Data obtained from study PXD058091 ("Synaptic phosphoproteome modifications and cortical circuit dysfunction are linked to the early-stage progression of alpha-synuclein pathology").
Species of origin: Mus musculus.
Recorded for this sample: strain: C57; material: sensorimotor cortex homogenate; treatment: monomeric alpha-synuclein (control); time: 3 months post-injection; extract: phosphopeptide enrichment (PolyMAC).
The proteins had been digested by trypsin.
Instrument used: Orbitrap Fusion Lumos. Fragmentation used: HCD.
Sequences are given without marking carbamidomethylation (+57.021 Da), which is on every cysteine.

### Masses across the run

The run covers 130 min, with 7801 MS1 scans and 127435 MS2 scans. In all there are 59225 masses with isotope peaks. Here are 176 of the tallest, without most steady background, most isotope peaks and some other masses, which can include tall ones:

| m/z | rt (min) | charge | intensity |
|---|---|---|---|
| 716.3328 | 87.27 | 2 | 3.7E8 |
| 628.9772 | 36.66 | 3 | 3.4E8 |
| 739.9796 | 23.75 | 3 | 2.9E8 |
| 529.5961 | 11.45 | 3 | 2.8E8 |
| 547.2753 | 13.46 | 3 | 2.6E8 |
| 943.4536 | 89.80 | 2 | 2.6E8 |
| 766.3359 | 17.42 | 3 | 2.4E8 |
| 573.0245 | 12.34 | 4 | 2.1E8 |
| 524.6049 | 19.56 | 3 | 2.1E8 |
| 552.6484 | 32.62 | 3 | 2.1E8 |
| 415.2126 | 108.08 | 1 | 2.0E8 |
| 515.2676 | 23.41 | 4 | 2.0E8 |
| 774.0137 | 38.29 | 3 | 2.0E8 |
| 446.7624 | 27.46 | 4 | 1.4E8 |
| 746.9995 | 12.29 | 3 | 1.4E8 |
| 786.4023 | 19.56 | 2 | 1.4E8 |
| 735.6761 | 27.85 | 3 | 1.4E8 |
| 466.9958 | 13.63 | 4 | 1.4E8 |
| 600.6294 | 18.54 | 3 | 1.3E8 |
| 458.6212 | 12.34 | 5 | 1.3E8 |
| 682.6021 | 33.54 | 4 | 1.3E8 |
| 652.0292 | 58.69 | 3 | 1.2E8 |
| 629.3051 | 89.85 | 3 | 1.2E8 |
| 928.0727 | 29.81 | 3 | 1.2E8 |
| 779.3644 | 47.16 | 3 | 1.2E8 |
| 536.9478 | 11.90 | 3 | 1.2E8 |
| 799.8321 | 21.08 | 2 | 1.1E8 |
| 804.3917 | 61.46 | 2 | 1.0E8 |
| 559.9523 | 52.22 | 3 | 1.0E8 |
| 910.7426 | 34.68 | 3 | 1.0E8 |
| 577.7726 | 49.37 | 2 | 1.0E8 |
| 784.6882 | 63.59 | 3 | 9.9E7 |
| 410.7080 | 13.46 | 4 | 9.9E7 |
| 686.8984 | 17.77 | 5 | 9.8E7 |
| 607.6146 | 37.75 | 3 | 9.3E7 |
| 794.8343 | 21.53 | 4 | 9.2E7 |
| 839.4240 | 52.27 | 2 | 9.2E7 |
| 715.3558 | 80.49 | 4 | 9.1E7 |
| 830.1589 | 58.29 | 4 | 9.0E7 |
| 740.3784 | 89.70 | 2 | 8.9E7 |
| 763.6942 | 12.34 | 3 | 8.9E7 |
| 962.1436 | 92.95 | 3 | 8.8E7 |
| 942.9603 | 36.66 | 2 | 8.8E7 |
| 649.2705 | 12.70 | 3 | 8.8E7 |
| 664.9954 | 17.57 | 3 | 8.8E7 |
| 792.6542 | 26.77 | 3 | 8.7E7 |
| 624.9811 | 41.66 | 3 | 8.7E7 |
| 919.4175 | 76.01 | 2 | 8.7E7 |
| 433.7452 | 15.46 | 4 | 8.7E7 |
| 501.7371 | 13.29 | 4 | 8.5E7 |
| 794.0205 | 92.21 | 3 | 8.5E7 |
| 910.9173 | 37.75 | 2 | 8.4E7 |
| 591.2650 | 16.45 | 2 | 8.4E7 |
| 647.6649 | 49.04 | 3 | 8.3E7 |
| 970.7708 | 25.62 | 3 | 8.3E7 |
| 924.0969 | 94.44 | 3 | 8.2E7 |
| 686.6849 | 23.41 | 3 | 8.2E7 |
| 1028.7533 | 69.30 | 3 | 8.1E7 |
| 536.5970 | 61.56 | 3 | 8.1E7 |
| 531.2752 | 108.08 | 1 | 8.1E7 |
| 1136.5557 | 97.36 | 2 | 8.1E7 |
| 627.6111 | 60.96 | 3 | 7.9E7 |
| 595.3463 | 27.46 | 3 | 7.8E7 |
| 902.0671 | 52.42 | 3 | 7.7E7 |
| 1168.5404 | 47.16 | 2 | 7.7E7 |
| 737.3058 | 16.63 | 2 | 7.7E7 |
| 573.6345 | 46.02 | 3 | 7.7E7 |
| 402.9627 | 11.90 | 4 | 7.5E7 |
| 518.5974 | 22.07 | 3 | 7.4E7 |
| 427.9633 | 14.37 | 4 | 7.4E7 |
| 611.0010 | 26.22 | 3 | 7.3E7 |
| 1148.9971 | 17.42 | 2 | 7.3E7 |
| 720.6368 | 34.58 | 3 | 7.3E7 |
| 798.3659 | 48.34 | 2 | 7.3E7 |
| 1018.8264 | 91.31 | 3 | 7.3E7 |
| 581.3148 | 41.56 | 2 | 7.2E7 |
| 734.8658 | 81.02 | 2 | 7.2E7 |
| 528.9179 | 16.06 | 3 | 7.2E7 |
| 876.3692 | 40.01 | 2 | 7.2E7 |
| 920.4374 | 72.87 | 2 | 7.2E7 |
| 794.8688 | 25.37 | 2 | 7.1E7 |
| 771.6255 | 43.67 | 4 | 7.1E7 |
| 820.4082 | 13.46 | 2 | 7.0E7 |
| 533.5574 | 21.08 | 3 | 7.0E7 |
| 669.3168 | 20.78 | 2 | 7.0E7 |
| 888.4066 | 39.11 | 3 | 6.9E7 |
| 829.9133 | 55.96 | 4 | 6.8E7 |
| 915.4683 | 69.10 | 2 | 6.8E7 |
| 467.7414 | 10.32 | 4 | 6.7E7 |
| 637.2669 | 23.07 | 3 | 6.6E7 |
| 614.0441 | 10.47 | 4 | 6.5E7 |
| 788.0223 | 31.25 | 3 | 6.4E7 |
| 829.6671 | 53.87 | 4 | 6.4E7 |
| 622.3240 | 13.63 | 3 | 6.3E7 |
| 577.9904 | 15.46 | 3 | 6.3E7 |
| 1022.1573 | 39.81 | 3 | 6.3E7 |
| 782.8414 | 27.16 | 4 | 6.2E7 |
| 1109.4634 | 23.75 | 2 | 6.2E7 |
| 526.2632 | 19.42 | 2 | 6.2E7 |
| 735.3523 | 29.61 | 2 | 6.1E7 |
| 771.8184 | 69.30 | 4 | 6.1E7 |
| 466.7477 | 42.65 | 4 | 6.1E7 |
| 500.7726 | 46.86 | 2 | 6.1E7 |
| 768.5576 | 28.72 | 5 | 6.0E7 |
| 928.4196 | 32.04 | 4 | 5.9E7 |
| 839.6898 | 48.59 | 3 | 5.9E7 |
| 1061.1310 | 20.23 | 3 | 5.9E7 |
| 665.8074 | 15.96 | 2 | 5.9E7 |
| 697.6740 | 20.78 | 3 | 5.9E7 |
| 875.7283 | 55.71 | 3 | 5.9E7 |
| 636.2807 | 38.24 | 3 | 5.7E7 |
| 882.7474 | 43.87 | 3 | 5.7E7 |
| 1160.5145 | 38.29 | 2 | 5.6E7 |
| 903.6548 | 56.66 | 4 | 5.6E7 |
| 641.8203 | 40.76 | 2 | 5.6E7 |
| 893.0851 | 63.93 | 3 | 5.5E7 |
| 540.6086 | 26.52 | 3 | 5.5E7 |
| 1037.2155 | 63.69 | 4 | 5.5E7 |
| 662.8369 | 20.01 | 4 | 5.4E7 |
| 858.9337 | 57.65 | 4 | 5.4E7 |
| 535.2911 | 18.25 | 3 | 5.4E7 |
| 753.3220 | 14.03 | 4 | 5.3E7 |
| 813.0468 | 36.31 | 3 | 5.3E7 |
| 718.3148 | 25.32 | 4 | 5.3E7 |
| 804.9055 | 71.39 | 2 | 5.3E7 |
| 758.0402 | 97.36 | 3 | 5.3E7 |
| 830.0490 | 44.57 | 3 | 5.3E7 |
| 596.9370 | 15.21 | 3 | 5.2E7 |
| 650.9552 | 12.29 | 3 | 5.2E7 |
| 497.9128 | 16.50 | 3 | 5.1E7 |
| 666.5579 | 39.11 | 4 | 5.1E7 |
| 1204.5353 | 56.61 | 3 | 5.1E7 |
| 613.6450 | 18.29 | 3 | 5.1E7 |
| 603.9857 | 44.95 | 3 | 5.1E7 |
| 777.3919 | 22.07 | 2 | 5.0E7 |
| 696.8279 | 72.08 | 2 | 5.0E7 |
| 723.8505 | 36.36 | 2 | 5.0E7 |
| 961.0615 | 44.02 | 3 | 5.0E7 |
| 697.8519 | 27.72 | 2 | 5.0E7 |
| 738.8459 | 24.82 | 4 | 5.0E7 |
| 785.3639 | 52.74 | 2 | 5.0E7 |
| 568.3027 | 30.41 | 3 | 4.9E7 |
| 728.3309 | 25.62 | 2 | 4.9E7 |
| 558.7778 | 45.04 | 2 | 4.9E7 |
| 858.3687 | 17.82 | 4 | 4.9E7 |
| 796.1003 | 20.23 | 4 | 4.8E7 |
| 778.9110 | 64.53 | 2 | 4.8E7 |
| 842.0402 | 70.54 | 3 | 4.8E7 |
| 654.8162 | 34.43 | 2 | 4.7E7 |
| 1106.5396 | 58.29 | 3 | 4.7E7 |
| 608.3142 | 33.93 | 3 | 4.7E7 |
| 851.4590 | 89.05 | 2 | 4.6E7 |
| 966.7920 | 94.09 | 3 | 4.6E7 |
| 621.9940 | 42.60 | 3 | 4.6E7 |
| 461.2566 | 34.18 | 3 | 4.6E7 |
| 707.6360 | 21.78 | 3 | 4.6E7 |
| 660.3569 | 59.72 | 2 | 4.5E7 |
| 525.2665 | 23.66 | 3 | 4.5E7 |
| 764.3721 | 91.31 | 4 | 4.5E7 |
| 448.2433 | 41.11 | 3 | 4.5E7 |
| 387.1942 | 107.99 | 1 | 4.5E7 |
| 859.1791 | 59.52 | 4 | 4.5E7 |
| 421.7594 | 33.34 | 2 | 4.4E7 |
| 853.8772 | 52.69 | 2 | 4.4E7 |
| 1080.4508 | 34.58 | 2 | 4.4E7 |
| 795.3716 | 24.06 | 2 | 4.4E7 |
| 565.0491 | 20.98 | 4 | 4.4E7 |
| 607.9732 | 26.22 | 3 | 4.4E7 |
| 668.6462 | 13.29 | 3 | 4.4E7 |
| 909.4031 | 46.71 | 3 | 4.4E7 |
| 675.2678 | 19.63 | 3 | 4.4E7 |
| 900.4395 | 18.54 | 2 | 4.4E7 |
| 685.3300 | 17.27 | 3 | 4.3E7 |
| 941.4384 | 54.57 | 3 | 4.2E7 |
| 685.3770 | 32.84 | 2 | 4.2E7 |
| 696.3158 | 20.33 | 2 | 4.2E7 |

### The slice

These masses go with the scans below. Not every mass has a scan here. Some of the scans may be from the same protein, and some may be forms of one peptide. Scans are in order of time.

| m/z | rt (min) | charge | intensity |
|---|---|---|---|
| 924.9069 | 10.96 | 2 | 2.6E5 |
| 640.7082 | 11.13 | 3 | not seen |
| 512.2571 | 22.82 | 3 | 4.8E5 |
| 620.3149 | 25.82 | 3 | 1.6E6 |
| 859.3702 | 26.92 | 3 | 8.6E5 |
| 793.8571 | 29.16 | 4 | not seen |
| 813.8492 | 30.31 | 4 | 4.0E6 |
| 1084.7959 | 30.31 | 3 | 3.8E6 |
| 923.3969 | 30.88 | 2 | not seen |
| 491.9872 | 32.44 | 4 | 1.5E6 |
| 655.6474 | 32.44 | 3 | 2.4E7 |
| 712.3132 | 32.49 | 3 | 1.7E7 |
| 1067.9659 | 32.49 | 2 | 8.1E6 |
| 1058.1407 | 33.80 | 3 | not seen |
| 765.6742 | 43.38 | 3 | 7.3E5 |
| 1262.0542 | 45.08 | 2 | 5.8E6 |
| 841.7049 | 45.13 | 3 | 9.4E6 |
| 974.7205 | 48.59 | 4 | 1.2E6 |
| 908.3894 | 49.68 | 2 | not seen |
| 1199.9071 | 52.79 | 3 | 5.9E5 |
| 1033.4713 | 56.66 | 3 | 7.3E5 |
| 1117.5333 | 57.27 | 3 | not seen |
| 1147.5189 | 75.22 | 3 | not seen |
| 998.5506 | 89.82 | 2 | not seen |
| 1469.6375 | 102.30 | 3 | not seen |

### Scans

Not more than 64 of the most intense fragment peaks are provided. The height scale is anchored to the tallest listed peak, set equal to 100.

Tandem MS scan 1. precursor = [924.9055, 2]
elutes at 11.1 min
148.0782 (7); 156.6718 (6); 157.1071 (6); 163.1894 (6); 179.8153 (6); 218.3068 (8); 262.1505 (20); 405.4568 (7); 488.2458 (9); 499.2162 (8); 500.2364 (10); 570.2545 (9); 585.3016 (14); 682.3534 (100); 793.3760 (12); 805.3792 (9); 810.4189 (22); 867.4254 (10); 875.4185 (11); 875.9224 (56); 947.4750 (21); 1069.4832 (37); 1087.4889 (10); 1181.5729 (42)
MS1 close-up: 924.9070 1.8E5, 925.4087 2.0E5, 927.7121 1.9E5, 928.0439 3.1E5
Labelled peaks: 262.15 [y2+]; 488.25 [y4+]; 585.30 [y5+]; 682.35 [y6+]; 810.42 [y7+]; 947.48 [y8+]; 1181.57 [y10+]; 157.11 [y1-H2O+]; 793.38 [y7-NH3+]; 499.22 [b6-H3PO4+]; 570.25 [b7-H3PO4+]; 1069.48 [b11-H3PO4+]; 875.92 [parent-H3PO4++]; 500.24 [internal-PHHQ]
Peptide call: AASS[Phospho]EAAPHHQPPPESR
ID confidence: 60%
Other candidates: AAS[Phospho]SEAAPHHQPPPESR (prob. 40%)

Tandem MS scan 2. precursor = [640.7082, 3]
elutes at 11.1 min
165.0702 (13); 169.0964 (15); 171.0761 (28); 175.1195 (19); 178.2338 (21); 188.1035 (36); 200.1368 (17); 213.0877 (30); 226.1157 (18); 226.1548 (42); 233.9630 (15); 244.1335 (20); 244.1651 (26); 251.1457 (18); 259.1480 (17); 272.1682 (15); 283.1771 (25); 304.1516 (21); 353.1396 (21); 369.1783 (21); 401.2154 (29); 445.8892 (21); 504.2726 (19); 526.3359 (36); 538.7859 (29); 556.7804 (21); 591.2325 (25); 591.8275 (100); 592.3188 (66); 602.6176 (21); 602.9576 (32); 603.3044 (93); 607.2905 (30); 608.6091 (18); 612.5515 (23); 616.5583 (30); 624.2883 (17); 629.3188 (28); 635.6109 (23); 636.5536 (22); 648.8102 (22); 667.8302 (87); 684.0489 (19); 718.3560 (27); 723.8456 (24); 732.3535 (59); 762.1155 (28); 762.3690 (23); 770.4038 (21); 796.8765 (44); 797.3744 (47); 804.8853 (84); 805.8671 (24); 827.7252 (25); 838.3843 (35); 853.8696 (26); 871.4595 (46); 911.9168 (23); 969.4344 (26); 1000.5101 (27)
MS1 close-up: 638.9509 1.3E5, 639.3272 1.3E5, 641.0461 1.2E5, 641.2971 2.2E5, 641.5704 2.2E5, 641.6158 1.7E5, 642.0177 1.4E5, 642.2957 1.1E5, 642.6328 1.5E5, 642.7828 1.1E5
Labelled peaks: none made
Peptide call: no reliable match

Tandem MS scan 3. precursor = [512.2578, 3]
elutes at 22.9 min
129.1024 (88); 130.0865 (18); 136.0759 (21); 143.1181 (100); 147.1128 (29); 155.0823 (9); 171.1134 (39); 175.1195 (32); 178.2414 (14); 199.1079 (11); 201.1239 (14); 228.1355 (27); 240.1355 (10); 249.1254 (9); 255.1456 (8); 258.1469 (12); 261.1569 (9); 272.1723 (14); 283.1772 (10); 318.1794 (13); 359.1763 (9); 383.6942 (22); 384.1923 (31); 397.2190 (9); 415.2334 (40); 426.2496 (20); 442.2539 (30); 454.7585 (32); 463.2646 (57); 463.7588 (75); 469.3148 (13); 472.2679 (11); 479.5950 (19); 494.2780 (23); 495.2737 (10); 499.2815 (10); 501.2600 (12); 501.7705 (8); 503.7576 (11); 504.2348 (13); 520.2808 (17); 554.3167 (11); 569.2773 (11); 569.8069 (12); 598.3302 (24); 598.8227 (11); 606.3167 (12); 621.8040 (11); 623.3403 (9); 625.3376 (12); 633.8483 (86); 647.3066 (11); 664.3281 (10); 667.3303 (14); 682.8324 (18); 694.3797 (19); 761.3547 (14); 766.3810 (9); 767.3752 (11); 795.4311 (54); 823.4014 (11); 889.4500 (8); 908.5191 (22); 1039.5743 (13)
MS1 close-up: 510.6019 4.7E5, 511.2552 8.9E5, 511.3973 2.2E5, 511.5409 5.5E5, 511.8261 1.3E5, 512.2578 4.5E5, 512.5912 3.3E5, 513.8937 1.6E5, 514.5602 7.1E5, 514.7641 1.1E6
Labelled peaks: 147.11 [y1+]; 554.32 [y4+]; 647.31 [y11++]; 682.83 [y12++]; 171.11 [b2+]; 129.10 [y1-H2O+]; 130.09 [y1-NH3+]; 623.34 [y5-H2O+]; 694.38 [y6-H2O+]; 795.43 [y7-H3PO4+]; 454.76 [y8-H3PO4++]; 520.28 [y9-H3PO4++]; 569.81 [y10-H3PO4++]; 598.33 [y11-H3PO4++]; 633.85 [y12-H3PO4++]; 143.12 [a2+]; 479.60 [parent-H3PO4+++]; 228.14 [internal-VAG]; 359.18 [internal-AGVM]
Peptide call: AVAGVMIT[Phospho]ASHNRK
ID confidence: 90%

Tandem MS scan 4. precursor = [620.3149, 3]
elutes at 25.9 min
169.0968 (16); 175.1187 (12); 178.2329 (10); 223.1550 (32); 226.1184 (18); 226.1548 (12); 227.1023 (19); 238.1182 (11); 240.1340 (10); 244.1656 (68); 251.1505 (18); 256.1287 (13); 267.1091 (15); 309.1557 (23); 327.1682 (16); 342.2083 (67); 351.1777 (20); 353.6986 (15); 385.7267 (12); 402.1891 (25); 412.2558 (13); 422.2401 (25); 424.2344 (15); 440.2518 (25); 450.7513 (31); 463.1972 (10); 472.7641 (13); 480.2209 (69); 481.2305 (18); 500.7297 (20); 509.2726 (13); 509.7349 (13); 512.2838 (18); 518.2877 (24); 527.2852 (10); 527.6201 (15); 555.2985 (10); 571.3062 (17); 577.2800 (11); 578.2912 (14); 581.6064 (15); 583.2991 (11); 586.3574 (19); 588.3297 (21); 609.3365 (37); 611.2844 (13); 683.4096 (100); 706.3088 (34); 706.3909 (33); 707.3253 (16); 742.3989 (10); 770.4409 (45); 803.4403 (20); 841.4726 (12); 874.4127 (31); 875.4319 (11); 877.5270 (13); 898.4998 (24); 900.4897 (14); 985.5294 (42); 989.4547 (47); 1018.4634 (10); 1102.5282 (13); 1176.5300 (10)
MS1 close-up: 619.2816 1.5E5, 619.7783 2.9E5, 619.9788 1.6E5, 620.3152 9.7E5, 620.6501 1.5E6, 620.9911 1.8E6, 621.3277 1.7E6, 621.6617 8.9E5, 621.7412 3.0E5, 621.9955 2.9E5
Labelled peaks: 244.17 [y2+]; 586.36 [y6+]; 683.41 [y7+]; 342.21 [y7++]; 770.44 [y8+]; 385.73 [y8++]; 841.47 [y9+]; 898.50 [y10+]; 985.53 [y11+]; 351.18 [b3+]; 480.22 [b4+]; 577.28 [b5+]; 706.31 [b6+]; 402.19 [b7++]; 874.41 [b8+]; 1018.46 [b10+]; 509.73 [b10++]; 1176.53 [b12+]; 226.15 [y2-H2O+]; 463.20 [b4-NH3+]; 500.73 [b10-H2O++]; 169.10 [internal-PA]; 226.12 [internal-PGA]; 227.10 [internal-EP]; 238.12 [internal-PAS-H2O]; 256.13 [internal-PAS]; 267.11 [internal-HE]; 327.17 [internal-PGAT]; 440.25 [internal-PGATI]
Peptide call: VNHEPEPASGASPGATIPK
ID confidence: 99%

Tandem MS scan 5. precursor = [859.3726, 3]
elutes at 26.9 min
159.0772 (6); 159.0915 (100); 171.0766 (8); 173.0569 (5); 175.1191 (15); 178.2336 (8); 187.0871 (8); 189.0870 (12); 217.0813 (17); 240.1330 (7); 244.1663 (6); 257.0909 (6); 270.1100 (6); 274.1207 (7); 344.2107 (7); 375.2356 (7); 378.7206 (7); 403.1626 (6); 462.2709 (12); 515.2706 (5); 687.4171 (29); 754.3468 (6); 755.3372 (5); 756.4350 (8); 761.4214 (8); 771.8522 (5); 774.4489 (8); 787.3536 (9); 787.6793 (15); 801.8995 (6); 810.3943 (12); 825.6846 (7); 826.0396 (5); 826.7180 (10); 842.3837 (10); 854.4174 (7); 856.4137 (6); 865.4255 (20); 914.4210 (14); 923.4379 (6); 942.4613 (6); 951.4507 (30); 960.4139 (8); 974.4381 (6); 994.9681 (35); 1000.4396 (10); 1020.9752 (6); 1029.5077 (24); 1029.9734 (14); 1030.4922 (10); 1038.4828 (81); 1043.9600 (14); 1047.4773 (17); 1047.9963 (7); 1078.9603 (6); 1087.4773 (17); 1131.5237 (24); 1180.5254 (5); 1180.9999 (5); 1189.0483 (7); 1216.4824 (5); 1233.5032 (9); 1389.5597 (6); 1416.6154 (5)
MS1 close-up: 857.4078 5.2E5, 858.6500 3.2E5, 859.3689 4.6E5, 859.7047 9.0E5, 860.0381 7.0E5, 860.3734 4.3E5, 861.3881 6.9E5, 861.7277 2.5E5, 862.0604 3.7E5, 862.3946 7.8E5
Labelled peaks: 175.12 [y1+]; 375.24 [y3+]; 462.27 [y4+]; 687.42 [y6+]; 344.21 [y6++]; 854.42 [y7+]; 1416.62 [y13+]; 914.42 [y17++]; 1000.44 [y19++]; 1043.96 [y20++]; 1087.48 [y21++]; 1180.53 [y22++]; 825.68 [y23+++]; 217.08 [b2+]; 403.16 [b3+]; 756.44 [y7-H3PO4+]; 378.72 [y7-H3PO4++]; 515.27 [y10-H3PO4++]; 865.43 [y17-H3PO4++]; 951.45 [y19-H3PO4++]; 994.97 [y20-H3PO4++]; 1038.48 [y21-H3PO4++]; 1078.96 [y21-NH3++]; 1131.52 [y22-H3PO4++]; 1189.05 [y23-H3PO4++]; 189.09 [a2+]; 826.72 [parent-H3PO4+++]; 159.08 [internal-AS]; 173.06 [internal-GD]; 274.12 [internal-WS]; 159.09 [imm. W]
Peptide call: TDWSSGDASRPSSDSADS[Phospho]PKSSLR
ID confidence: 98%

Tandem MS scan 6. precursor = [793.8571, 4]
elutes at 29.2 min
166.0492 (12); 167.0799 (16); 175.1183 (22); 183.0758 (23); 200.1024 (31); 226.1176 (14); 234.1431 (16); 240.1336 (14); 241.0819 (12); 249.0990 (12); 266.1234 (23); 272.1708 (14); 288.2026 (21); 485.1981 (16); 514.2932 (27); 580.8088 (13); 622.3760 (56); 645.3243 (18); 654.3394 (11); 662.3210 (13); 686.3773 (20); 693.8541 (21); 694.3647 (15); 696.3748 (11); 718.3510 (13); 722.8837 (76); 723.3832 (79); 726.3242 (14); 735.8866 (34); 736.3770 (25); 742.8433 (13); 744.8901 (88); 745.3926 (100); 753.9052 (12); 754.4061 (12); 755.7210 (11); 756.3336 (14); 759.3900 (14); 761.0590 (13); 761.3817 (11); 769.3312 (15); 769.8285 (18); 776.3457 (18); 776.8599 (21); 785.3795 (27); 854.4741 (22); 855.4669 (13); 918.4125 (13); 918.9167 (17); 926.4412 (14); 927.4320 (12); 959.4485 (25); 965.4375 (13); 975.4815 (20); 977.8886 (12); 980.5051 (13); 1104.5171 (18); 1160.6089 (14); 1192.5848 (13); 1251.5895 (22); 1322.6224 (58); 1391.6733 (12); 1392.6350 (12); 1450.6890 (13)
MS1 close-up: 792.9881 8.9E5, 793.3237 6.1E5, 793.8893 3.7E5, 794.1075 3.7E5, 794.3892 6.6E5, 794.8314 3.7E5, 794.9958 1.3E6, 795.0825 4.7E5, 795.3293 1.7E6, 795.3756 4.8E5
Labelled peaks: 175.12 [y1+]; 288.20 [y2+]; 514.29 [y4+]; 686.38 [y6+]; 854.47 [y8+]; 742.84 [y14++]; 200.10 [b2+]; 980.51 [y10-H3PO4+]; 1192.58 [y12-H3PO4+]; 645.32 [y13-H3PO4++]; 693.85 [y14-H3PO4++]; 183.08 [b2-NH3+]
Peptide call: AQPSDNAPEKGNKS[Phospho]PSPPPDGS[Phospho]PAATPEIR
ID confidence: 45%
Other candidates: AQPSDNAPEKGNKSPS[Phospho]PPPDGS[Phospho]PAATPEIR (prob. 35%); AQPS[Phospho]DNAPEKGNKSPSPPPDGS[Phospho]PAATPEIR (prob. 10%)

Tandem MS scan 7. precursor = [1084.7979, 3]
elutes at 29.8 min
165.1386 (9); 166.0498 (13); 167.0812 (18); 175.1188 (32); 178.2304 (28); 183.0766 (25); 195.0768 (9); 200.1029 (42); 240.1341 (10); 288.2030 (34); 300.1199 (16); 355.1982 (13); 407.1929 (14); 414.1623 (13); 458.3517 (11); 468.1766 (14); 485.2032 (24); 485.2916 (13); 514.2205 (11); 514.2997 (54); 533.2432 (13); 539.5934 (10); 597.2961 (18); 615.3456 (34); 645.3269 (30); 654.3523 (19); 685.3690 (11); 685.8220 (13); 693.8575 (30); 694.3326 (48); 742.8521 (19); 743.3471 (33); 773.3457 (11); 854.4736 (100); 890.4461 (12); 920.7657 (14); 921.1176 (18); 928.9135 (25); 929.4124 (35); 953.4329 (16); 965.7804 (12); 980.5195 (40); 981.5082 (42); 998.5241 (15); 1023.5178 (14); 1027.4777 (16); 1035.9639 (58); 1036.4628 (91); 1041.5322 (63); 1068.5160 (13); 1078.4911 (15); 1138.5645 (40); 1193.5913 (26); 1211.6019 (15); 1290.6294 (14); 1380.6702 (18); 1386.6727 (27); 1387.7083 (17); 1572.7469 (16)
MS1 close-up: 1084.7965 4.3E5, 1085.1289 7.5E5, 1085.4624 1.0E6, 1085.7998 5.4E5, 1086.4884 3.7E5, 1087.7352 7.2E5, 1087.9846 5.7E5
Labelled peaks: 175.12 [y1+]; 288.20 [y2+]; 514.30 [y4+]; 615.35 [y5+]; 854.47 [y8+]; 1078.49 [y10+]; 200.10 [b2+]; 980.52 [y10-H3PO4+]; 645.33 [y13-H3PO4++]; 693.86 [y14-H3PO4++]; 183.08 [b2-NH3+]; 240.13 [internal-PAA]; 300.12 [internal-PSD]; 355.20 [internal-PEK]; 407.19 [internal-PPPD]; 414.16 [internal-PSDN]; 654.35 [internal-PEKGNK]
Peptide call: AQPSDNAPEKGNKS[Phospho]PS[Phospho]PPPDGS[Phospho]PAATPEIR
ID confidence: 60%
Other candidates: AQPS[Phospho]DNAPEKGNKS[Phospho]PSPPPDGS[Phospho]PAATPEIR (prob. 10%); AQPS[Phospho]DNAPEKGNKSPS[Phospho]PPPDGS[Phospho]PAATPEIR (prob. 10%); none of these (prob. 20%)

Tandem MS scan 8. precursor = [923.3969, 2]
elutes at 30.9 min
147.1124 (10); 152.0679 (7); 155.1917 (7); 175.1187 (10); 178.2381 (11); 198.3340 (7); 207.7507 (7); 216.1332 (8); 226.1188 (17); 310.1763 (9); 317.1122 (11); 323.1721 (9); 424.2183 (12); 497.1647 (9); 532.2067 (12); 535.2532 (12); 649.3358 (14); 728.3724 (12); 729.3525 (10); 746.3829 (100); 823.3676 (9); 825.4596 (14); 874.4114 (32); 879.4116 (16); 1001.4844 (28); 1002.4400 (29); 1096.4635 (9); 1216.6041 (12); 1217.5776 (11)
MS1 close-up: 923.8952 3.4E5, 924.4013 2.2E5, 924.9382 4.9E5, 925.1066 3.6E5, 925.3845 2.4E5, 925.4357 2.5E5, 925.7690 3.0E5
Labelled peaks: 147.11 [y1+]; 310.18 [y2+]; 424.22 [y3+]; 649.34 [y5+]; 746.38 [y6+]; 532.21 [b6+]; 535.25 [y4-NH3+]; 729.35 [y6-NH3+]; 1001.48 [y8-H3PO4+]; 1216.60 [y10-H3PO4+]; 1002.44 [b10-H3PO4+]; 874.41 [parent-H3PO4++]; 216.13 [internal-SK]; 226.12 [internal-PQ]; 323.17 [internal-PPQ]
Peptide call: GSSDNASKWS[Phospho]PPQNYK
ID confidence: 90%

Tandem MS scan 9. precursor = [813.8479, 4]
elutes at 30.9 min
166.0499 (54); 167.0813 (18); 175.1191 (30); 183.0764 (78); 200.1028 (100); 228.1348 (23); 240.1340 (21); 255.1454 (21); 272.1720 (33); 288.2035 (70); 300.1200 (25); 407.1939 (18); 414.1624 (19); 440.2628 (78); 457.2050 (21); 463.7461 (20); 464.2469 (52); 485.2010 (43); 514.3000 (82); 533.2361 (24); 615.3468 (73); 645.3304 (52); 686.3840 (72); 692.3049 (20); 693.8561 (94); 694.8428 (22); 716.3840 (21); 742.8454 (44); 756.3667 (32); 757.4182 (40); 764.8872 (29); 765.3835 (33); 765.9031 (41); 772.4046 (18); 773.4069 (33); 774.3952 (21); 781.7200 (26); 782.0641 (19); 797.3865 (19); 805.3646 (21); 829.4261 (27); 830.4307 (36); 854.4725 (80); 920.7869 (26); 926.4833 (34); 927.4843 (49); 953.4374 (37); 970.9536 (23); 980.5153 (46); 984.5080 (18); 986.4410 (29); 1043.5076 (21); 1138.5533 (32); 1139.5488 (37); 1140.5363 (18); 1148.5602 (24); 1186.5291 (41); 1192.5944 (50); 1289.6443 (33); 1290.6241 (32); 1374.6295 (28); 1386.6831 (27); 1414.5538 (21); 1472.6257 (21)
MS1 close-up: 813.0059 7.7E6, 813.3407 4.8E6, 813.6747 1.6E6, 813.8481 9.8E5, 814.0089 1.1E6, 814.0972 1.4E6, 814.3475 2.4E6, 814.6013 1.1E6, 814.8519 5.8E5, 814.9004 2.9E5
Labelled peaks: 175.12 [y1+]; 288.20 [y2+]; 514.30 [y4+]; 615.35 [y5+]; 686.38 [y6+]; 757.42 [y7+]; 854.47 [y8+]; 742.85 [y14++]; 200.10 [b2+]; 980.52 [y10-H3PO4+]; 1192.59 [y12-H3PO4+]; 1289.64 [y13-H3PO4+]; 645.33 [y13-H3PO4++]; 693.86 [y14-H3PO4++]; 183.08 [b2-NH3+]; 240.13 [internal-PAA]; 300.12 [internal-PSD]; 407.19 [internal-PPPD]; 414.16 [internal-PSDN]; 485.20 [internal-PSDNA]
Peptide call: AQPSDNAPEKGNKS[Phospho]PS[Phospho]PPPDGS[Phospho]PAATPEIR
ID confidence: 55%
Other candidates: AQPS[Phospho]DNAPEKGNKS[Phospho]PSPPPDGS[Phospho]PAATPEIR (prob. 10%); AQPS[Phospho]DNAPEKGNKSPS[Phospho]PPPDGS[Phospho]PAATPEIR (prob. 10%); none of these (prob. 25%)

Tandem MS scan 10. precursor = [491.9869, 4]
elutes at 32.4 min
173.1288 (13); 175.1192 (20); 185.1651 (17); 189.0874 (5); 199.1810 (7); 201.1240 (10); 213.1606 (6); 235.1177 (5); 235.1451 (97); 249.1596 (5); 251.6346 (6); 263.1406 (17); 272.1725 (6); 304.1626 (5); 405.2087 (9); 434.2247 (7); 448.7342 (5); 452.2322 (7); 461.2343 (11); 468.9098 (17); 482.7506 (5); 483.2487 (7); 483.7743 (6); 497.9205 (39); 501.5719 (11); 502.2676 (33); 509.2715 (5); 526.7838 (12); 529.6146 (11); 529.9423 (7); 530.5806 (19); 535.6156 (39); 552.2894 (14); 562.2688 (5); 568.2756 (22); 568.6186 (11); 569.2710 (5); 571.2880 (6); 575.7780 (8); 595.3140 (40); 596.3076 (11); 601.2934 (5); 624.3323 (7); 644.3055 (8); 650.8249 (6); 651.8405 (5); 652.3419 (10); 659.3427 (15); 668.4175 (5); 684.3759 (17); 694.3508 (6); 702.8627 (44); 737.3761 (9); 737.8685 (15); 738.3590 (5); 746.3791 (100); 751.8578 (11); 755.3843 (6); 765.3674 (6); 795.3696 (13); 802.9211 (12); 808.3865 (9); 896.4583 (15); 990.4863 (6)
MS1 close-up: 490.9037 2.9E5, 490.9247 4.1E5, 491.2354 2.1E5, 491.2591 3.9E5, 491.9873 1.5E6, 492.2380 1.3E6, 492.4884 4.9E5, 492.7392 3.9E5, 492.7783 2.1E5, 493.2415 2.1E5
Labelled peaks: 175.12 [y1+]; 304.16 [y2+]; 405.21 [y3+]; 502.27 [y4+]; 251.63 [y4++]; 575.78 [y9++]; 644.31 [y10++]; 751.86 [y12++]; 501.57 [y12+++]; 795.37 [y13++]; 530.58 [y13+++]; 568.28 [y14+++]; 601.29 [y15+++]; 263.14 [b2+]; 571.29 [y5-H3PO4+]; 684.38 [y6-H3PO4+]; 896.46 [y8-H3PO4+]; 448.73 [y8-H3PO4++]; 526.78 [y9-H3PO4++]; 595.31 [y10-H3PO4++]; 659.34 [y11-H3PO4++]; 702.86 [y12-H3PO4++]; 746.38 [y13-H3PO4++]; 802.92 [y14-H3PO4++]; 235.15 [a2+]; 173.13 [internal-LS-CO]; 185.17 [internal-VL-CO]; 201.12 [internal-LS]; 213.16 [internal-VL]
Peptide call: YVLSSQHRPDIS[Phospho]PTER
ID confidence: 99%

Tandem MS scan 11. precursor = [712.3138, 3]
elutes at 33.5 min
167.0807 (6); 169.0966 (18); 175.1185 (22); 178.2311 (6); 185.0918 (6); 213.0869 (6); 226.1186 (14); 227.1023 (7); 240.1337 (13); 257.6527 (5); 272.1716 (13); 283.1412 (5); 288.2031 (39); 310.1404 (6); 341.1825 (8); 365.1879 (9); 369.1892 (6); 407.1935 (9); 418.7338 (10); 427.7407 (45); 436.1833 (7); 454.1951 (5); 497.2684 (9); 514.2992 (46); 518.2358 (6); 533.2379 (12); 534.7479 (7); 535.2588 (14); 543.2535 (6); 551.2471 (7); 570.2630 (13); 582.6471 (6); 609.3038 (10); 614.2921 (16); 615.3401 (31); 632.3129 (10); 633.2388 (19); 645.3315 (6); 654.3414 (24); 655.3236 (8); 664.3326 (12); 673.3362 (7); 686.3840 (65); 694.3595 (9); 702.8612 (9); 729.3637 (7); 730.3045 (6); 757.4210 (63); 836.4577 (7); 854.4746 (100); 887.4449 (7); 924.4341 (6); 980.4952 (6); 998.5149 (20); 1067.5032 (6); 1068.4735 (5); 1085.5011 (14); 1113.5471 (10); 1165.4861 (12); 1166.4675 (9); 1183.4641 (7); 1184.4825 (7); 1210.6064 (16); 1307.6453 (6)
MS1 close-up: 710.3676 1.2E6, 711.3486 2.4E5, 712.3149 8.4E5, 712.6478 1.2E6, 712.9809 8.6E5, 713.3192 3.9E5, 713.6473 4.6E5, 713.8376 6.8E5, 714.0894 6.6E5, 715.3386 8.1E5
Labelled peaks: 175.12 [y1+]; 288.20 [y2+]; 514.30 [y4+]; 257.65 [y4++]; 615.34 [y5+]; 686.38 [y6+]; 757.42 [y7+]; 854.47 [y8+]; 427.74 [y8++]; 1113.55 [y11+]; 1210.61 [y12+]; 702.86 [y14++]; 497.27 [y4-NH3+]; 836.46 [y8-H2O+]; 418.73 [y8-H2O++]; 645.33 [y13-H2O++]; 283.14 [b3-NH3+]; 369.19 [b4-H3PO4+]; 633.24 [b6-H3PO4+]; 272.17 [a3+]; 167.08 [internal-SP-H2O]; 169.10 [internal-PA]; 185.09 [internal-SP]; 213.09 [internal-PD]; 227.10 [internal-PE]; 240.13 [internal-PAA]; 310.14 [internal-PPD]; 341.18 [internal-PAAT]; 407.19 [internal-PPPD]; 454.20 [internal-PPDGS]; 551.25 [internal-PPPDGS]
Peptide call: GNKS[Phospho]PS[Phospho]PPPDGSPAATPEIR
ID confidence: 99%

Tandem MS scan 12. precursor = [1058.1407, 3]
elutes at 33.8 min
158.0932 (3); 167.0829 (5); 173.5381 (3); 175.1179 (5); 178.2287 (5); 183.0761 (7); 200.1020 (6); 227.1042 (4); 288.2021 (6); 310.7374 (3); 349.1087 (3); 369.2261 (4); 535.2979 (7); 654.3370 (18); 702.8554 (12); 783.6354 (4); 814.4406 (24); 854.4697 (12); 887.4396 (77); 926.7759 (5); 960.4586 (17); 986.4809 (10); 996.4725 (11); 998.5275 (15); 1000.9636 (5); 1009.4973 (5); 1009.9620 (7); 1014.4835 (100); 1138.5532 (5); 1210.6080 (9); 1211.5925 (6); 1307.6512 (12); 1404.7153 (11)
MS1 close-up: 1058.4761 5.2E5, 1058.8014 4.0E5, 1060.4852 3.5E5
Labelled peaks: 175.12 [y1+]; 288.20 [y2+]; 854.47 [y8+]; 998.53 [y10+]; 1210.61 [y12+]; 1307.65 [y13+]; 654.34 [y13++]; 1404.72 [y14+]; 702.86 [y14++]; 200.10 [b2+]; 158.09 [y1-NH3+]; 183.08 [b2-NH3+]
Peptide call: AQPSDNAPEKGNKS[Phospho]PS[Phospho]PPPDGSPAATPEIR
ID confidence: 40%
Other candidates: AQPS[Phospho]DNAPEKGNKS[Phospho]PSPPPDGSPAATPEIR (prob. 30%); AQPS[Phospho]DNAPEKGNKSPS[Phospho]PPPDGSPAATPEIR (prob. 20%)

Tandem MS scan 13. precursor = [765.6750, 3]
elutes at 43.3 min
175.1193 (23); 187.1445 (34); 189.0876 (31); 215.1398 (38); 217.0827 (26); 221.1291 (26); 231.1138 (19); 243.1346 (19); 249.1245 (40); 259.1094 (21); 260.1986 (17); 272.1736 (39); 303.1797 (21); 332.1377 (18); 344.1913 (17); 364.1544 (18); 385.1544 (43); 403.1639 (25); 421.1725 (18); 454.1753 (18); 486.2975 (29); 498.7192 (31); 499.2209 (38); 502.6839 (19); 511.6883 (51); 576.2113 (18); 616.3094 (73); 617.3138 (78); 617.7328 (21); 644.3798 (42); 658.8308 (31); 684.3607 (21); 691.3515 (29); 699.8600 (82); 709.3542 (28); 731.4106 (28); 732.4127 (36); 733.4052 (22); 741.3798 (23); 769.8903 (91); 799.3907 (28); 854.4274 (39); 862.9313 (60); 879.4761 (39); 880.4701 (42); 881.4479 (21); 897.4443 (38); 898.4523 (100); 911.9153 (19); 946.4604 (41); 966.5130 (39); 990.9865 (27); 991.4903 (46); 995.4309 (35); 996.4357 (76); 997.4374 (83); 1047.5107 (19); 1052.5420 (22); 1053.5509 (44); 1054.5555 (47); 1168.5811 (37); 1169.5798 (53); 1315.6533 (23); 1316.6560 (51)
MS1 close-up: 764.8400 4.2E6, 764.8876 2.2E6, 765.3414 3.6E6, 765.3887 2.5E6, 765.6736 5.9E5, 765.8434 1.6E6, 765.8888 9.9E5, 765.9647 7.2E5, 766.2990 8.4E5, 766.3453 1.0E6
Labelled peaks: 175.12 [y1+]; 272.17 [y2+]; 699.86 [y12++]; 911.92 [y15++]; 217.08 [b2+]; 691.35 [y12-NH3++]; 741.38 [y13-H3PO4++]; 769.89 [y14-H3PO4++]; 862.93 [y15-H3PO4++]; 898.45 [y16-H3PO4++]; 990.99 [y19-H3PO4++]; 189.09 [a2+]; 991.49 [y19-H3PO4++ M+1]
Peptide call: SEGGAAWGT[Phospho]PEASQEELRSPR
ID confidence: 80%
Other candidates: SEGGAAWGTPEASQEELRS[Phospho]PR (prob. 10%)

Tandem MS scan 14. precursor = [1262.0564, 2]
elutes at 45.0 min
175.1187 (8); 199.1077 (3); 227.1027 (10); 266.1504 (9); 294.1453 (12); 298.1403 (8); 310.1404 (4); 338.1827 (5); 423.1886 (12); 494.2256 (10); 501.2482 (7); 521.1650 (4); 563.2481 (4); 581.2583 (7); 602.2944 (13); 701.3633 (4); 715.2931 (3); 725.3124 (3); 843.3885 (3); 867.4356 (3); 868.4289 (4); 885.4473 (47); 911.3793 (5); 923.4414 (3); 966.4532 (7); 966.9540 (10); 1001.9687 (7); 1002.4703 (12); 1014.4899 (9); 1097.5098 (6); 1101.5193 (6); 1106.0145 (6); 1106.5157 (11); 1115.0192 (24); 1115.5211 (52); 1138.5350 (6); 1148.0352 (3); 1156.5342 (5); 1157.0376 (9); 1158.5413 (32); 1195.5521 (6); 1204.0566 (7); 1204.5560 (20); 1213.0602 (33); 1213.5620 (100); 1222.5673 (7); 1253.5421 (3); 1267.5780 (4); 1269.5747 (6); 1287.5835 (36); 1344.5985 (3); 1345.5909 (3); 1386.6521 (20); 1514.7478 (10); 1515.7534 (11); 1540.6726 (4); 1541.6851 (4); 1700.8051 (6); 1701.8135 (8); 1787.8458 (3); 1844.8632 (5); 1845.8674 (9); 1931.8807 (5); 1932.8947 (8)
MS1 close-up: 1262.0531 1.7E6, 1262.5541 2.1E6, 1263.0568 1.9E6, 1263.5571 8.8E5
Labelled peaks: 175.12 [y1+]; 338.18 [y2+]; 501.25 [y3+]; 602.29 [y4+]; 701.36 [y5+]; 885.45 [y7+]; 1014.49 [y8+]; 1101.52 [y9+]; 1158.54 [y10+]; 1287.58 [y11+]; 1386.65 [y12+]; 1514.75 [y13+]; 1700.81 [y15+]; 1787.85 [y16+]; 1844.86 [y17+]; 1931.88 [y18+]; 966.45 [y18++]; 1001.97 [y19++]; 1115.02 [y21++]; 521.17 [b4+]; 867.44 [y7-H2O+]; 1269.57 [y11-H2O+]; 1106.01 [y21-H2O++]; 1106.52 [y21-NH3++]; 1156.53 [y22-H3PO4++]; 294.15 [b3-H3PO4+]; 423.19 [b4-H3PO4+]; 494.23 [b5-H3PO4+]; 581.26 [b6-H3PO4+]; 725.31 [b8-H3PO4+]; 911.38 [b10-H3PO4+]; 1138.54 [b12-H3PO4+]; 1267.58 [b13-H3PO4+]; 1540.67 [b16-H3PO4+]; 1213.06 [parent-H3PO4++]; 1253.54 [parent-NH3++]; 199.11 [internal-PE-CO]; 227.10 [internal-PE]; 298.14 [internal-PEA]; 966.95 [y18++ M+1]; 1002.47 [y19++ M+1]; 1115.52 [y21++ M+1]; 1157.04 [y22-H3PO4++ M+1]; 1515.75 [y13+ M+1]; 1541.69 [b16-H3PO4+ M+1]; 1701.81 [y15+ M+1]; 1845.87 [y17+ M+1]; 1932.89 [y18+ M+1]
Peptide call: [Acetyl]-AT[Phospho]PEASGSGEKVEGSEPSVTYYR
ID confidence: 99%

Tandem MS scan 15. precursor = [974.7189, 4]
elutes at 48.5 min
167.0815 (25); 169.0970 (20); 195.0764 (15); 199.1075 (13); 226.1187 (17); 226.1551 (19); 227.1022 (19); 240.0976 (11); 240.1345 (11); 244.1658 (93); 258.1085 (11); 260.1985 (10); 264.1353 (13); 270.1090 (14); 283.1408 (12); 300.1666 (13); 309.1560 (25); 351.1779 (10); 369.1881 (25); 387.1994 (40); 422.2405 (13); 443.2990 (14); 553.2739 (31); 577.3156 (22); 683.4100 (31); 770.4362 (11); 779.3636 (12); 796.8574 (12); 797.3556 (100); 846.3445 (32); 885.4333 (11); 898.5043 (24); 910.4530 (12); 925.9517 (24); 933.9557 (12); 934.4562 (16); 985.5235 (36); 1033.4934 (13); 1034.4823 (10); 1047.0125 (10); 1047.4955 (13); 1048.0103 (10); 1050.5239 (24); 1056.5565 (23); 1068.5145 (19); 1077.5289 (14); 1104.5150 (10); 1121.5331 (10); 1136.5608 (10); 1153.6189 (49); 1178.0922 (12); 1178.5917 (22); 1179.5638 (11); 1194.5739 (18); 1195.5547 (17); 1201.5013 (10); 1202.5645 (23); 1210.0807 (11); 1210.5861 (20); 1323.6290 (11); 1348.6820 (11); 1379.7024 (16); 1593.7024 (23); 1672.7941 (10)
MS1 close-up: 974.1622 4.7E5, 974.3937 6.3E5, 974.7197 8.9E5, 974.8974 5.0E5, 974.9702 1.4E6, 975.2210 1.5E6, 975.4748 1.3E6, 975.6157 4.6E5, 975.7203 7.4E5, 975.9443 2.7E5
Compared with scan 4, this peptide measures about 2036.92 Da heavier. The peaks in common include scan 4's y2+, y7+, y8+, y10+ and y11+.
Labelled peaks: 244.17 [y2+]; 683.41 [y7+]; 770.44 [y8+]; 898.50 [y10+]; 985.52 [y11+]; 1056.56 [y12+]; 1153.62 [y13+]; 577.32 [y13++]; 1379.70 [y15+]; 1178.09 [y23++]; 300.17 [b3+]; 387.20 [b4+]; 1034.48 [b11+]; 1121.53 [b12+]; 1068.51 [b21++]; 1194.57 [b23++]; 226.16 [y2-H2O+]; 283.14 [b3-NH3+]; 369.19 [b4-H2O+]; 553.27 [b6-H2O+]; 1104.52 [b12-NH3+]; 1210.08 [b24-H3PO4++]; 169.10 [internal-PA]; 199.11 [internal-PE-CO]; 226.12 [internal-PGA]; 227.10 [internal-PE]; 240.13 [internal-PAA]; 270.11 [internal-PDG]; 1178.59 [y23++ M+1]; 1210.59 [b24-H3PO4++ M+1]
Peptide call: GNKSPSPPPDGSPAAT[Phospho]PEIRVN[Deamidated]HEPEPASGASPGATIPK
ID confidence: 85%
Other candidates: none of these (prob. 15%)

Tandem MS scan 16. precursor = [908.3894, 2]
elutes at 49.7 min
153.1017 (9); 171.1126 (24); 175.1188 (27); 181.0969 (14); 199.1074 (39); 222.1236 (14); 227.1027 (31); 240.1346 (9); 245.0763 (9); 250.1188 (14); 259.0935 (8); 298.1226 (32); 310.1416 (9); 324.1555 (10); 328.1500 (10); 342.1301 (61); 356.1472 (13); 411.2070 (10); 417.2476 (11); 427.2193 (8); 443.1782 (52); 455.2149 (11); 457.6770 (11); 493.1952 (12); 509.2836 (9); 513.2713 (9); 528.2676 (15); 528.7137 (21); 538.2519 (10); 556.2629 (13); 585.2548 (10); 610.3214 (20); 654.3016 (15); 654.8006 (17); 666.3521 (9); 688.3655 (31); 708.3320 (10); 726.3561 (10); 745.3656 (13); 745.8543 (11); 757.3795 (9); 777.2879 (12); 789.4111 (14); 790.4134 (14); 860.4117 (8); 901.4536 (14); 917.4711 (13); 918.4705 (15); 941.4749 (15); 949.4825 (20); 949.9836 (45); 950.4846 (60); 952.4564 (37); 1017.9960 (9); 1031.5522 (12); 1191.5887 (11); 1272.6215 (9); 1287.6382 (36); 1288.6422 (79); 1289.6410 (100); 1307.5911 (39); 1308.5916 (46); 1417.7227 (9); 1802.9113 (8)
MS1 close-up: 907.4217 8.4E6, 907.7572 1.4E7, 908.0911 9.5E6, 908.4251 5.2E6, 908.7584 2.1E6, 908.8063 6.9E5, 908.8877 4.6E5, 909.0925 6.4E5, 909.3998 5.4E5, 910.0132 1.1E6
Labelled peaks: 175.12 [y1+]; 417.25 [y3+]; 726.36 [y6+]; 952.46 [y8+]; 1307.59 [y11+]; 654.30 [y11++]; 298.12 [b3-H3PO4+]; 411.21 [b4-H3PO4+]; 654.80 [y11++ M+1]; 1308.59 [y11+ M+1]
Peptide call: MPS[Phospho]IPEEPEHGDLER
ID confidence: 90%

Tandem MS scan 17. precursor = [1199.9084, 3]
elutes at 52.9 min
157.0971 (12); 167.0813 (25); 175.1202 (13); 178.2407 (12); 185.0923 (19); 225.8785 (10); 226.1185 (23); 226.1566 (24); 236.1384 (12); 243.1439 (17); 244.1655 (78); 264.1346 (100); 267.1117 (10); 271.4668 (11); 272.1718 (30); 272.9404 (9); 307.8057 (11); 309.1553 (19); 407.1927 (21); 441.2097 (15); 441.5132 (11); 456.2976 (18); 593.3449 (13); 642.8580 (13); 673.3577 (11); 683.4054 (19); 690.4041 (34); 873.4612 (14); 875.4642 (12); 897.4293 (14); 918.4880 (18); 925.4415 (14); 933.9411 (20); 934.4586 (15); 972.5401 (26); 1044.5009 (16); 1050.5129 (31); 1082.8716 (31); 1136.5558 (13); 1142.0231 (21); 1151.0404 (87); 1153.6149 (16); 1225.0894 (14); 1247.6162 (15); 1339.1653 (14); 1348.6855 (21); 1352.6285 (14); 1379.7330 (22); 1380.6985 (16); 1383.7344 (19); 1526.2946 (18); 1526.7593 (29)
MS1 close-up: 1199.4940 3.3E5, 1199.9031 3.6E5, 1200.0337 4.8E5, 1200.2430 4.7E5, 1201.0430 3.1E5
Labelled peaks: 244.17 [y2+]; 683.41 [y7+]; 1153.61 [y13+]; 1379.73 [y15+]; 1044.50 [b20++]; 226.16 [y2-H2O+]; 1339.17 [y27-NH3++]; 167.08 [b2-H3PO4+]
Peptide call: S[Phospho]PSPPPDGSPAATPEIRVNHEPEPASGASPGATIPK picked at isotope +2
ID confidence: 20%
Other candidates: SPSPPPDGS[Phospho]PAATPEIRVNHEPEPASGASPGATIPK picked at isotope +2 (prob. 10%); SPSPPPDGSPAAT[Phospho]PEIRVNHEPEPASGASPGATIPK picked at isotope +2 (prob. 10%); SPS[Phospho]PPPDGSPAATPEIRVNHEPEPASGASPGATIPK picked at isotope +2 (prob. 10%); none of these (prob. 50%)

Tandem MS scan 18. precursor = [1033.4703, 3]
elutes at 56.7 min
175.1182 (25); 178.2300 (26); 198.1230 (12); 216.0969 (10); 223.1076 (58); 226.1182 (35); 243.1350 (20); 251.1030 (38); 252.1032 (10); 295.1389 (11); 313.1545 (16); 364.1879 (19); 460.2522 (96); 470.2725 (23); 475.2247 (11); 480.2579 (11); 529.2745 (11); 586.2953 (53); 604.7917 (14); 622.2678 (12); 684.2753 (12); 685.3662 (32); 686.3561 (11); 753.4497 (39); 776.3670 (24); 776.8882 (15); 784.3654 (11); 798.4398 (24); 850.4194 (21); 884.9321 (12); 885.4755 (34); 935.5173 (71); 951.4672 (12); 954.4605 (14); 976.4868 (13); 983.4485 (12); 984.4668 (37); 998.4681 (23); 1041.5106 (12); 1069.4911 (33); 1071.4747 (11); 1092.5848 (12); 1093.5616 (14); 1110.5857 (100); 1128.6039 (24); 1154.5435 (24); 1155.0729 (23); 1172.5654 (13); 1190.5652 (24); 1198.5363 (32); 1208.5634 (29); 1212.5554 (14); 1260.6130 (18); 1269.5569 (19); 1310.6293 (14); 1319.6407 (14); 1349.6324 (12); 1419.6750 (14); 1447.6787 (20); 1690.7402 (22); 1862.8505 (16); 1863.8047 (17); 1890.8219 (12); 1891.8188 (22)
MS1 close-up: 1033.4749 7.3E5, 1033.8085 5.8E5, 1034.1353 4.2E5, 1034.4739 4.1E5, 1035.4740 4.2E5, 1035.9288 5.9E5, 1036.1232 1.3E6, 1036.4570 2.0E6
Labelled peaks: 175.12 [y1+]; 460.25 [y4+]; 684.28 [y6+]; 983.45 [y9+]; 1208.56 [y11+]; 604.79 [y11++]; 251.10 [b2+]; 364.19 [b3+]; 622.27 [b5+]; 1447.68 [b13+]; 1690.74 [b15+]; 1890.82 [b17+]; 529.27 [y5-H3PO4+]; 586.30 [y6-H3PO4+]; 685.37 [y7-H3PO4+]; 798.44 [y8-H3PO4+]; 885.48 [y9-H3PO4+]; 1110.59 [y11-H3PO4+]; 1190.57 [y11-H2O+]; 1041.51 [y20-H3PO4++]; 1154.54 [y22-H3PO4++]; 475.22 [b4-H2O+]; 1319.64 [b25-H3PO4++]; 223.11 [a2+]; 1419.68 [a13+]; 1862.85 [a17+]; 198.12 [internal-PQ-CO]; 216.10 [internal-QS]; 226.12 [internal-PQ]; 243.14 [internal-LE]; 1891.82 [b17+ M+1]
Peptide call: SYLEEAPERSEGVQDAEPQSLVGS[Phospho]PSTR
ID confidence: 99%

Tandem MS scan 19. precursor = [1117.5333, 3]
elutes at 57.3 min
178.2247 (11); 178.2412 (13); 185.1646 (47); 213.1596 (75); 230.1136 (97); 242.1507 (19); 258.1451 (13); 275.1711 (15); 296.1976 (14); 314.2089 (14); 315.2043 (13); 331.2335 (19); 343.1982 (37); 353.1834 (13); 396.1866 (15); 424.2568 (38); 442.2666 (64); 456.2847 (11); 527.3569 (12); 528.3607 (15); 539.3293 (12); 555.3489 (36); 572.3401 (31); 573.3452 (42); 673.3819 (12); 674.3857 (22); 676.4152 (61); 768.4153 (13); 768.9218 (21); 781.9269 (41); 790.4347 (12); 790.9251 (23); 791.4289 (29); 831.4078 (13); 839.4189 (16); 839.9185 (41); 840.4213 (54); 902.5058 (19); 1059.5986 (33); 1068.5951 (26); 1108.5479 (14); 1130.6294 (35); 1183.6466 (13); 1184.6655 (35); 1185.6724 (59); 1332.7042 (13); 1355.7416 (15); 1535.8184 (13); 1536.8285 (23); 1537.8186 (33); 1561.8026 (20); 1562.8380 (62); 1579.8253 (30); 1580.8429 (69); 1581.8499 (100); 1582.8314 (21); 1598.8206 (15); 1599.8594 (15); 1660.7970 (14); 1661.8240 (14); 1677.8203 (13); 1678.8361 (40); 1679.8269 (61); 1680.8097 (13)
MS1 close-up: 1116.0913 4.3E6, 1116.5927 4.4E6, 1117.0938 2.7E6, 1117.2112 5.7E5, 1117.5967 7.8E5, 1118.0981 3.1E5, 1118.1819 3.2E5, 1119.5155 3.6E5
Labelled peaks: 676.42 [y6+]; 1130.63 [y11+]; 1332.70 [y13+]
Peptide call: T[Phospho]HTNVMNATSPPAGSNGNSVTTPGNSVPPPLPR picked at isotope +1
ID confidence: 30%
Other candidates: THTNVMNATS[Phospho]PPAGSNGNSVTTPGNSVPPPLPR picked at isotope +1 (prob. 10%); none of these (prob. 60%)

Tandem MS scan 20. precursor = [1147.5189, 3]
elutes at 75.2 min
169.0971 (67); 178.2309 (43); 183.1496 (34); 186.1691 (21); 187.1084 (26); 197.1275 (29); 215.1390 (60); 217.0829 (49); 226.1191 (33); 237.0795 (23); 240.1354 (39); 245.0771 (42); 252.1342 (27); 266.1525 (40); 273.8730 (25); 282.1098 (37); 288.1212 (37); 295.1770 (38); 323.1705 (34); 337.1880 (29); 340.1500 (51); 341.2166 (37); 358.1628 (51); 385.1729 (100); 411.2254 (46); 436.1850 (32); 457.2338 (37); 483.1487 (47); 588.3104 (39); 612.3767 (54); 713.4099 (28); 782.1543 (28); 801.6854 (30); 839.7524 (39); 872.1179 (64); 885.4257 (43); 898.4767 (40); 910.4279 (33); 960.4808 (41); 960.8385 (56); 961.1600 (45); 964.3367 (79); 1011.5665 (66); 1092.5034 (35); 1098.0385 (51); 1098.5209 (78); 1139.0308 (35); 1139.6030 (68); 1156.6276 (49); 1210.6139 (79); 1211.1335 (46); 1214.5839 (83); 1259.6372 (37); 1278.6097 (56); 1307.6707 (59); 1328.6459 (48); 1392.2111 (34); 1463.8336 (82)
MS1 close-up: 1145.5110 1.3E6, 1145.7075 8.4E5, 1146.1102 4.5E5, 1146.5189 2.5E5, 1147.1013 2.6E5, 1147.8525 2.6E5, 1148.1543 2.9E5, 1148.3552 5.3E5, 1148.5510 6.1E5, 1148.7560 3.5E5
Labelled peaks: 483.15 [y4+]; 341.22 [b3+]; 898.48 [b8+]; 1011.57 [b9+]; 1139.60 [b10+]; 1463.83 [b13+]; 1278.61 [b22++]; 217.08 [y2-H3PO4+]; 288.12 [y3-H3PO4+]; 385.17 [y4-H3PO4+]
Peptide call: VIQATTHFLQKPVPGFEECEDEVTSDPAT[Phospho]D
ID confidence: 90%

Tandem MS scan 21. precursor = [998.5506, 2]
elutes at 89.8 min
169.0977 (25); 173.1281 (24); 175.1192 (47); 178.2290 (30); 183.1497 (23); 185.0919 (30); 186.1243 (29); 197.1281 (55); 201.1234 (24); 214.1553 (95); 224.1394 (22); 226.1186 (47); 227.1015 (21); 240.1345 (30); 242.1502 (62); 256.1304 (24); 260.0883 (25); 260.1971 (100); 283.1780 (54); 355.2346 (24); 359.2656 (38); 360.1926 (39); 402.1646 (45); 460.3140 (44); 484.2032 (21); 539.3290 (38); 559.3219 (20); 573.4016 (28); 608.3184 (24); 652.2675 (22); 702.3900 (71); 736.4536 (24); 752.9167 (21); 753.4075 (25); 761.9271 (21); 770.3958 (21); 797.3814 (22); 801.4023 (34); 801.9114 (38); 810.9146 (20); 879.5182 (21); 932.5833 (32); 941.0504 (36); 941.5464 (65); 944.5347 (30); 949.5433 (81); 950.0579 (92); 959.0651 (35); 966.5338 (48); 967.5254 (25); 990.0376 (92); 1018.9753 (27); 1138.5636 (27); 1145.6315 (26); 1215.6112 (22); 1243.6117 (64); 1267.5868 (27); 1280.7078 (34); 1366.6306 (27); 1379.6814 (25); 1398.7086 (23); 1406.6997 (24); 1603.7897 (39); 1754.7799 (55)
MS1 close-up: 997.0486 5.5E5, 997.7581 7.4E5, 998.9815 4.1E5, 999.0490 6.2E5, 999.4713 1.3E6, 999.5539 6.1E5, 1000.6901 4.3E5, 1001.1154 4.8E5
Labelled peaks: 260.20 [y2+]; 359.27 [y3+]; 460.31 [y4+]; 573.40 [y5+]; 932.58 [y8+]; 242.15 [b2+]; 355.23 [b3+]; 224.14 [b2-H2O+]; 966.53 [b9-H3PO4+]; 1243.61 [b11-NH3+]; 214.16 [a2+]; 990.04 [parent-NH3++]; 360.19 [internal-PVY]
Peptide call: QILS[Phospho]ADLRSPVYLTVLK
ID confidence: 50%
Other candidates: QILSADLRS[Phospho]PVYLTVLK (prob. 50%)
Apparently also in the isolation window: SGDAAIVDMVPGKPMCVESFSDYPPLGR, 3+, precursor 999.14. Ions: 175.12 [y1+]; 260.09 [b3+]; 402.16 [b5+]; 539.33 [y5+]; 702.39 [y6+]; 1754.78 [y15+]

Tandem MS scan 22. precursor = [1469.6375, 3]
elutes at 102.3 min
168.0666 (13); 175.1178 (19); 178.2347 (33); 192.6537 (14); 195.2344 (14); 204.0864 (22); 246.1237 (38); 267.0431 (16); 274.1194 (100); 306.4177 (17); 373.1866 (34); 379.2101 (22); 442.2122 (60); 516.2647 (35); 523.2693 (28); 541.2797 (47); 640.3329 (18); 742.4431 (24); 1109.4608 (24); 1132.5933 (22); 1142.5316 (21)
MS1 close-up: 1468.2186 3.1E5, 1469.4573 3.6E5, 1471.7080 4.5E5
Labelled peaks: 175.12 [y1+]; 379.21 [y3+]; 516.26 [y4+]; 742.44 [y6+]; 1132.59 [y9+]; 274.12 [b2+]; 373.19 [b3+]; 442.21 [b4-H2O+]; 541.28 [b5-H2O+]; 640.33 [b6-H2O+]; 246.12 [a2+]
Peptide call: SWVSVVAFDPYTTSVEES[Phospho]DPMEFSGSDEDFQDLLHFGR picked at isotope +1
ID confidence: 15%
Other candidates: SWVSVVAFDPYTTS[Phospho]VEESDPMEFSGSDEDFQDLLHFGR picked at isotope +1 (prob. 10%); SWVSVVAFDPYTTSVEESDPMEFSGS[Phospho]DEDFQDLLHFGR picked at isotope +1 (prob. 10%); SWVSVVAFDPYTTSVEESDPMEFS[Phospho]GSDEDFQDLLHFGR picked at isotope +1 (prob. 5%); none of these (prob. 60%)

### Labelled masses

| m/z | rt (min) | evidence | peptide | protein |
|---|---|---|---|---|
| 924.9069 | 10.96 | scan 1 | AASS[Phospho]EAAPHHQPPPESR (site uncertain) | Speg |
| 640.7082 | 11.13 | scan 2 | unassigned | - |
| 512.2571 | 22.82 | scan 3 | AVAGVMIT[Phospho]ASHNRK | - |
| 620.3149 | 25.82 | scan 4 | VNHEPEPASGASPGATIPK | Bin1 |
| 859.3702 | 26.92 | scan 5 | TDWSSGDASRPSSDSADS[Phospho]PKSSLR | Arhgef12 |
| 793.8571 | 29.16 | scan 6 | AQPSDNAPEKGNKS[Phospho]PSPPPDGS[Phospho]PAATPEIR (site uncertain) | Bin1 |
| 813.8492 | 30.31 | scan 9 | AQPSDNAPEKGNKS[Phospho]PS[Phospho]PPPDGS[Phospho]PAATPEIR (uncertain) | Bin1, if the peptide is right |
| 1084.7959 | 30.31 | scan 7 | AQPSDNAPEKGNKS[Phospho]PS[Phospho]PPPDGS[Phospho]PAATPEIR (site uncertain) | Bin1 |
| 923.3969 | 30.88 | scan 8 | GSSDNASKWS[Phospho]PPQNYK | Zfyve19 |
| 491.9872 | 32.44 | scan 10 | YVLSSQHRPDIS[Phospho]PTER | Afdn |
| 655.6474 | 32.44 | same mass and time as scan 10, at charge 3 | YVLSSQHRPDIS[Phospho]PTER | Afdn |
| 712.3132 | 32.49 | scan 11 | GNKS[Phospho]PS[Phospho]PPPDGSPAATPEIR | Bin1 |
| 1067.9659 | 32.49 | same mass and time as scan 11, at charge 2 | GNKS[Phospho]PS[Phospho]PPPDGSPAATPEIR | Bin1 |
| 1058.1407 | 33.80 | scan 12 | AQPSDNAPEKGNKS[Phospho]PS[Phospho]PPPDGSPAATPEIR (site uncertain) | Bin1 |
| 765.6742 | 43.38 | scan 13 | SEGGAAWGT[Phospho]PEASQEELRSPR (site uncertain) | Speg |
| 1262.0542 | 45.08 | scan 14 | [Acetyl]-AT[Phospho]PEASGSGEKVEGSEPSVTYYR | Cyb5b |
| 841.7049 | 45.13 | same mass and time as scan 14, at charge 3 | [Acetyl]-AT[Phospho]PEASGSGEKVEGSEPSVTYYR | Cyb5b |
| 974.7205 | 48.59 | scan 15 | GNKSPSPPPDGSPAAT[Phospho]PEIRVN[Deamidated]HEPEPASGASPGATIPK | Bin1 |
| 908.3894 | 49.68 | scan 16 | MPS[Phospho]IPEEPEHGDLER | Speg |
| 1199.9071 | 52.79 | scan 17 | S[Phospho]PSPPPDGSPAATPEIRVNHEPEPASGASPGATIPK picked at isotope +2 (only a guess) | Bin1, if the peptide is right |
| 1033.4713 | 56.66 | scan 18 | SYLEEAPERSEGVQDAEPQSLVGS[Phospho]PSTR | Arhgef12 |
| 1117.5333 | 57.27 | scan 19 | T[Phospho]HTNVMNATSPPAGSNGNSVTTPGNSVPPPLPR picked at isotope +1 (only a guess) | Wdr20, if the peptide is right |
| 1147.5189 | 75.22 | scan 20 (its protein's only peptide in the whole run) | VIQATTHFLQKPVPGFEECEDEVTSDPAT[Phospho]D | Fntb (rests on one peptide) |
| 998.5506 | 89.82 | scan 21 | QILS[Phospho]ADLRSPVYLTVLK (site uncertain) | Npepps |
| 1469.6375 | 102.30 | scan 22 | SWVSVVAFDPYTTSVEES[Phospho]DPMEFSGSDEDFQDLLHFGR picked at isotope +1 (only a guess) | Wdr20, if the peptide is right |

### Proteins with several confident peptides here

- Scans 1, 13 and 16: 3 peptides of Striated muscle-specific serine/threonine-protein kinase (Speg, Q62407). These scans cover residues 445-465, 1175-1189 and 2112-2128 of its 3262 residues.
- Scans 4, 6, 7, 11, 12 and 15: 4 peptides of Myc box-dependent-interacting protein 1 (Bin1, O08539). These scans cover residues 283-331 of its 588 residues. Scans 9 and 17 may belong here too.
- Scans 5 and 18: 2 peptides of Rho guanine nucleotide exchange factor 12 (Arhgef12, Q8R4H2). These scans cover residues 292-315 and 318-345 of its 1543 residues.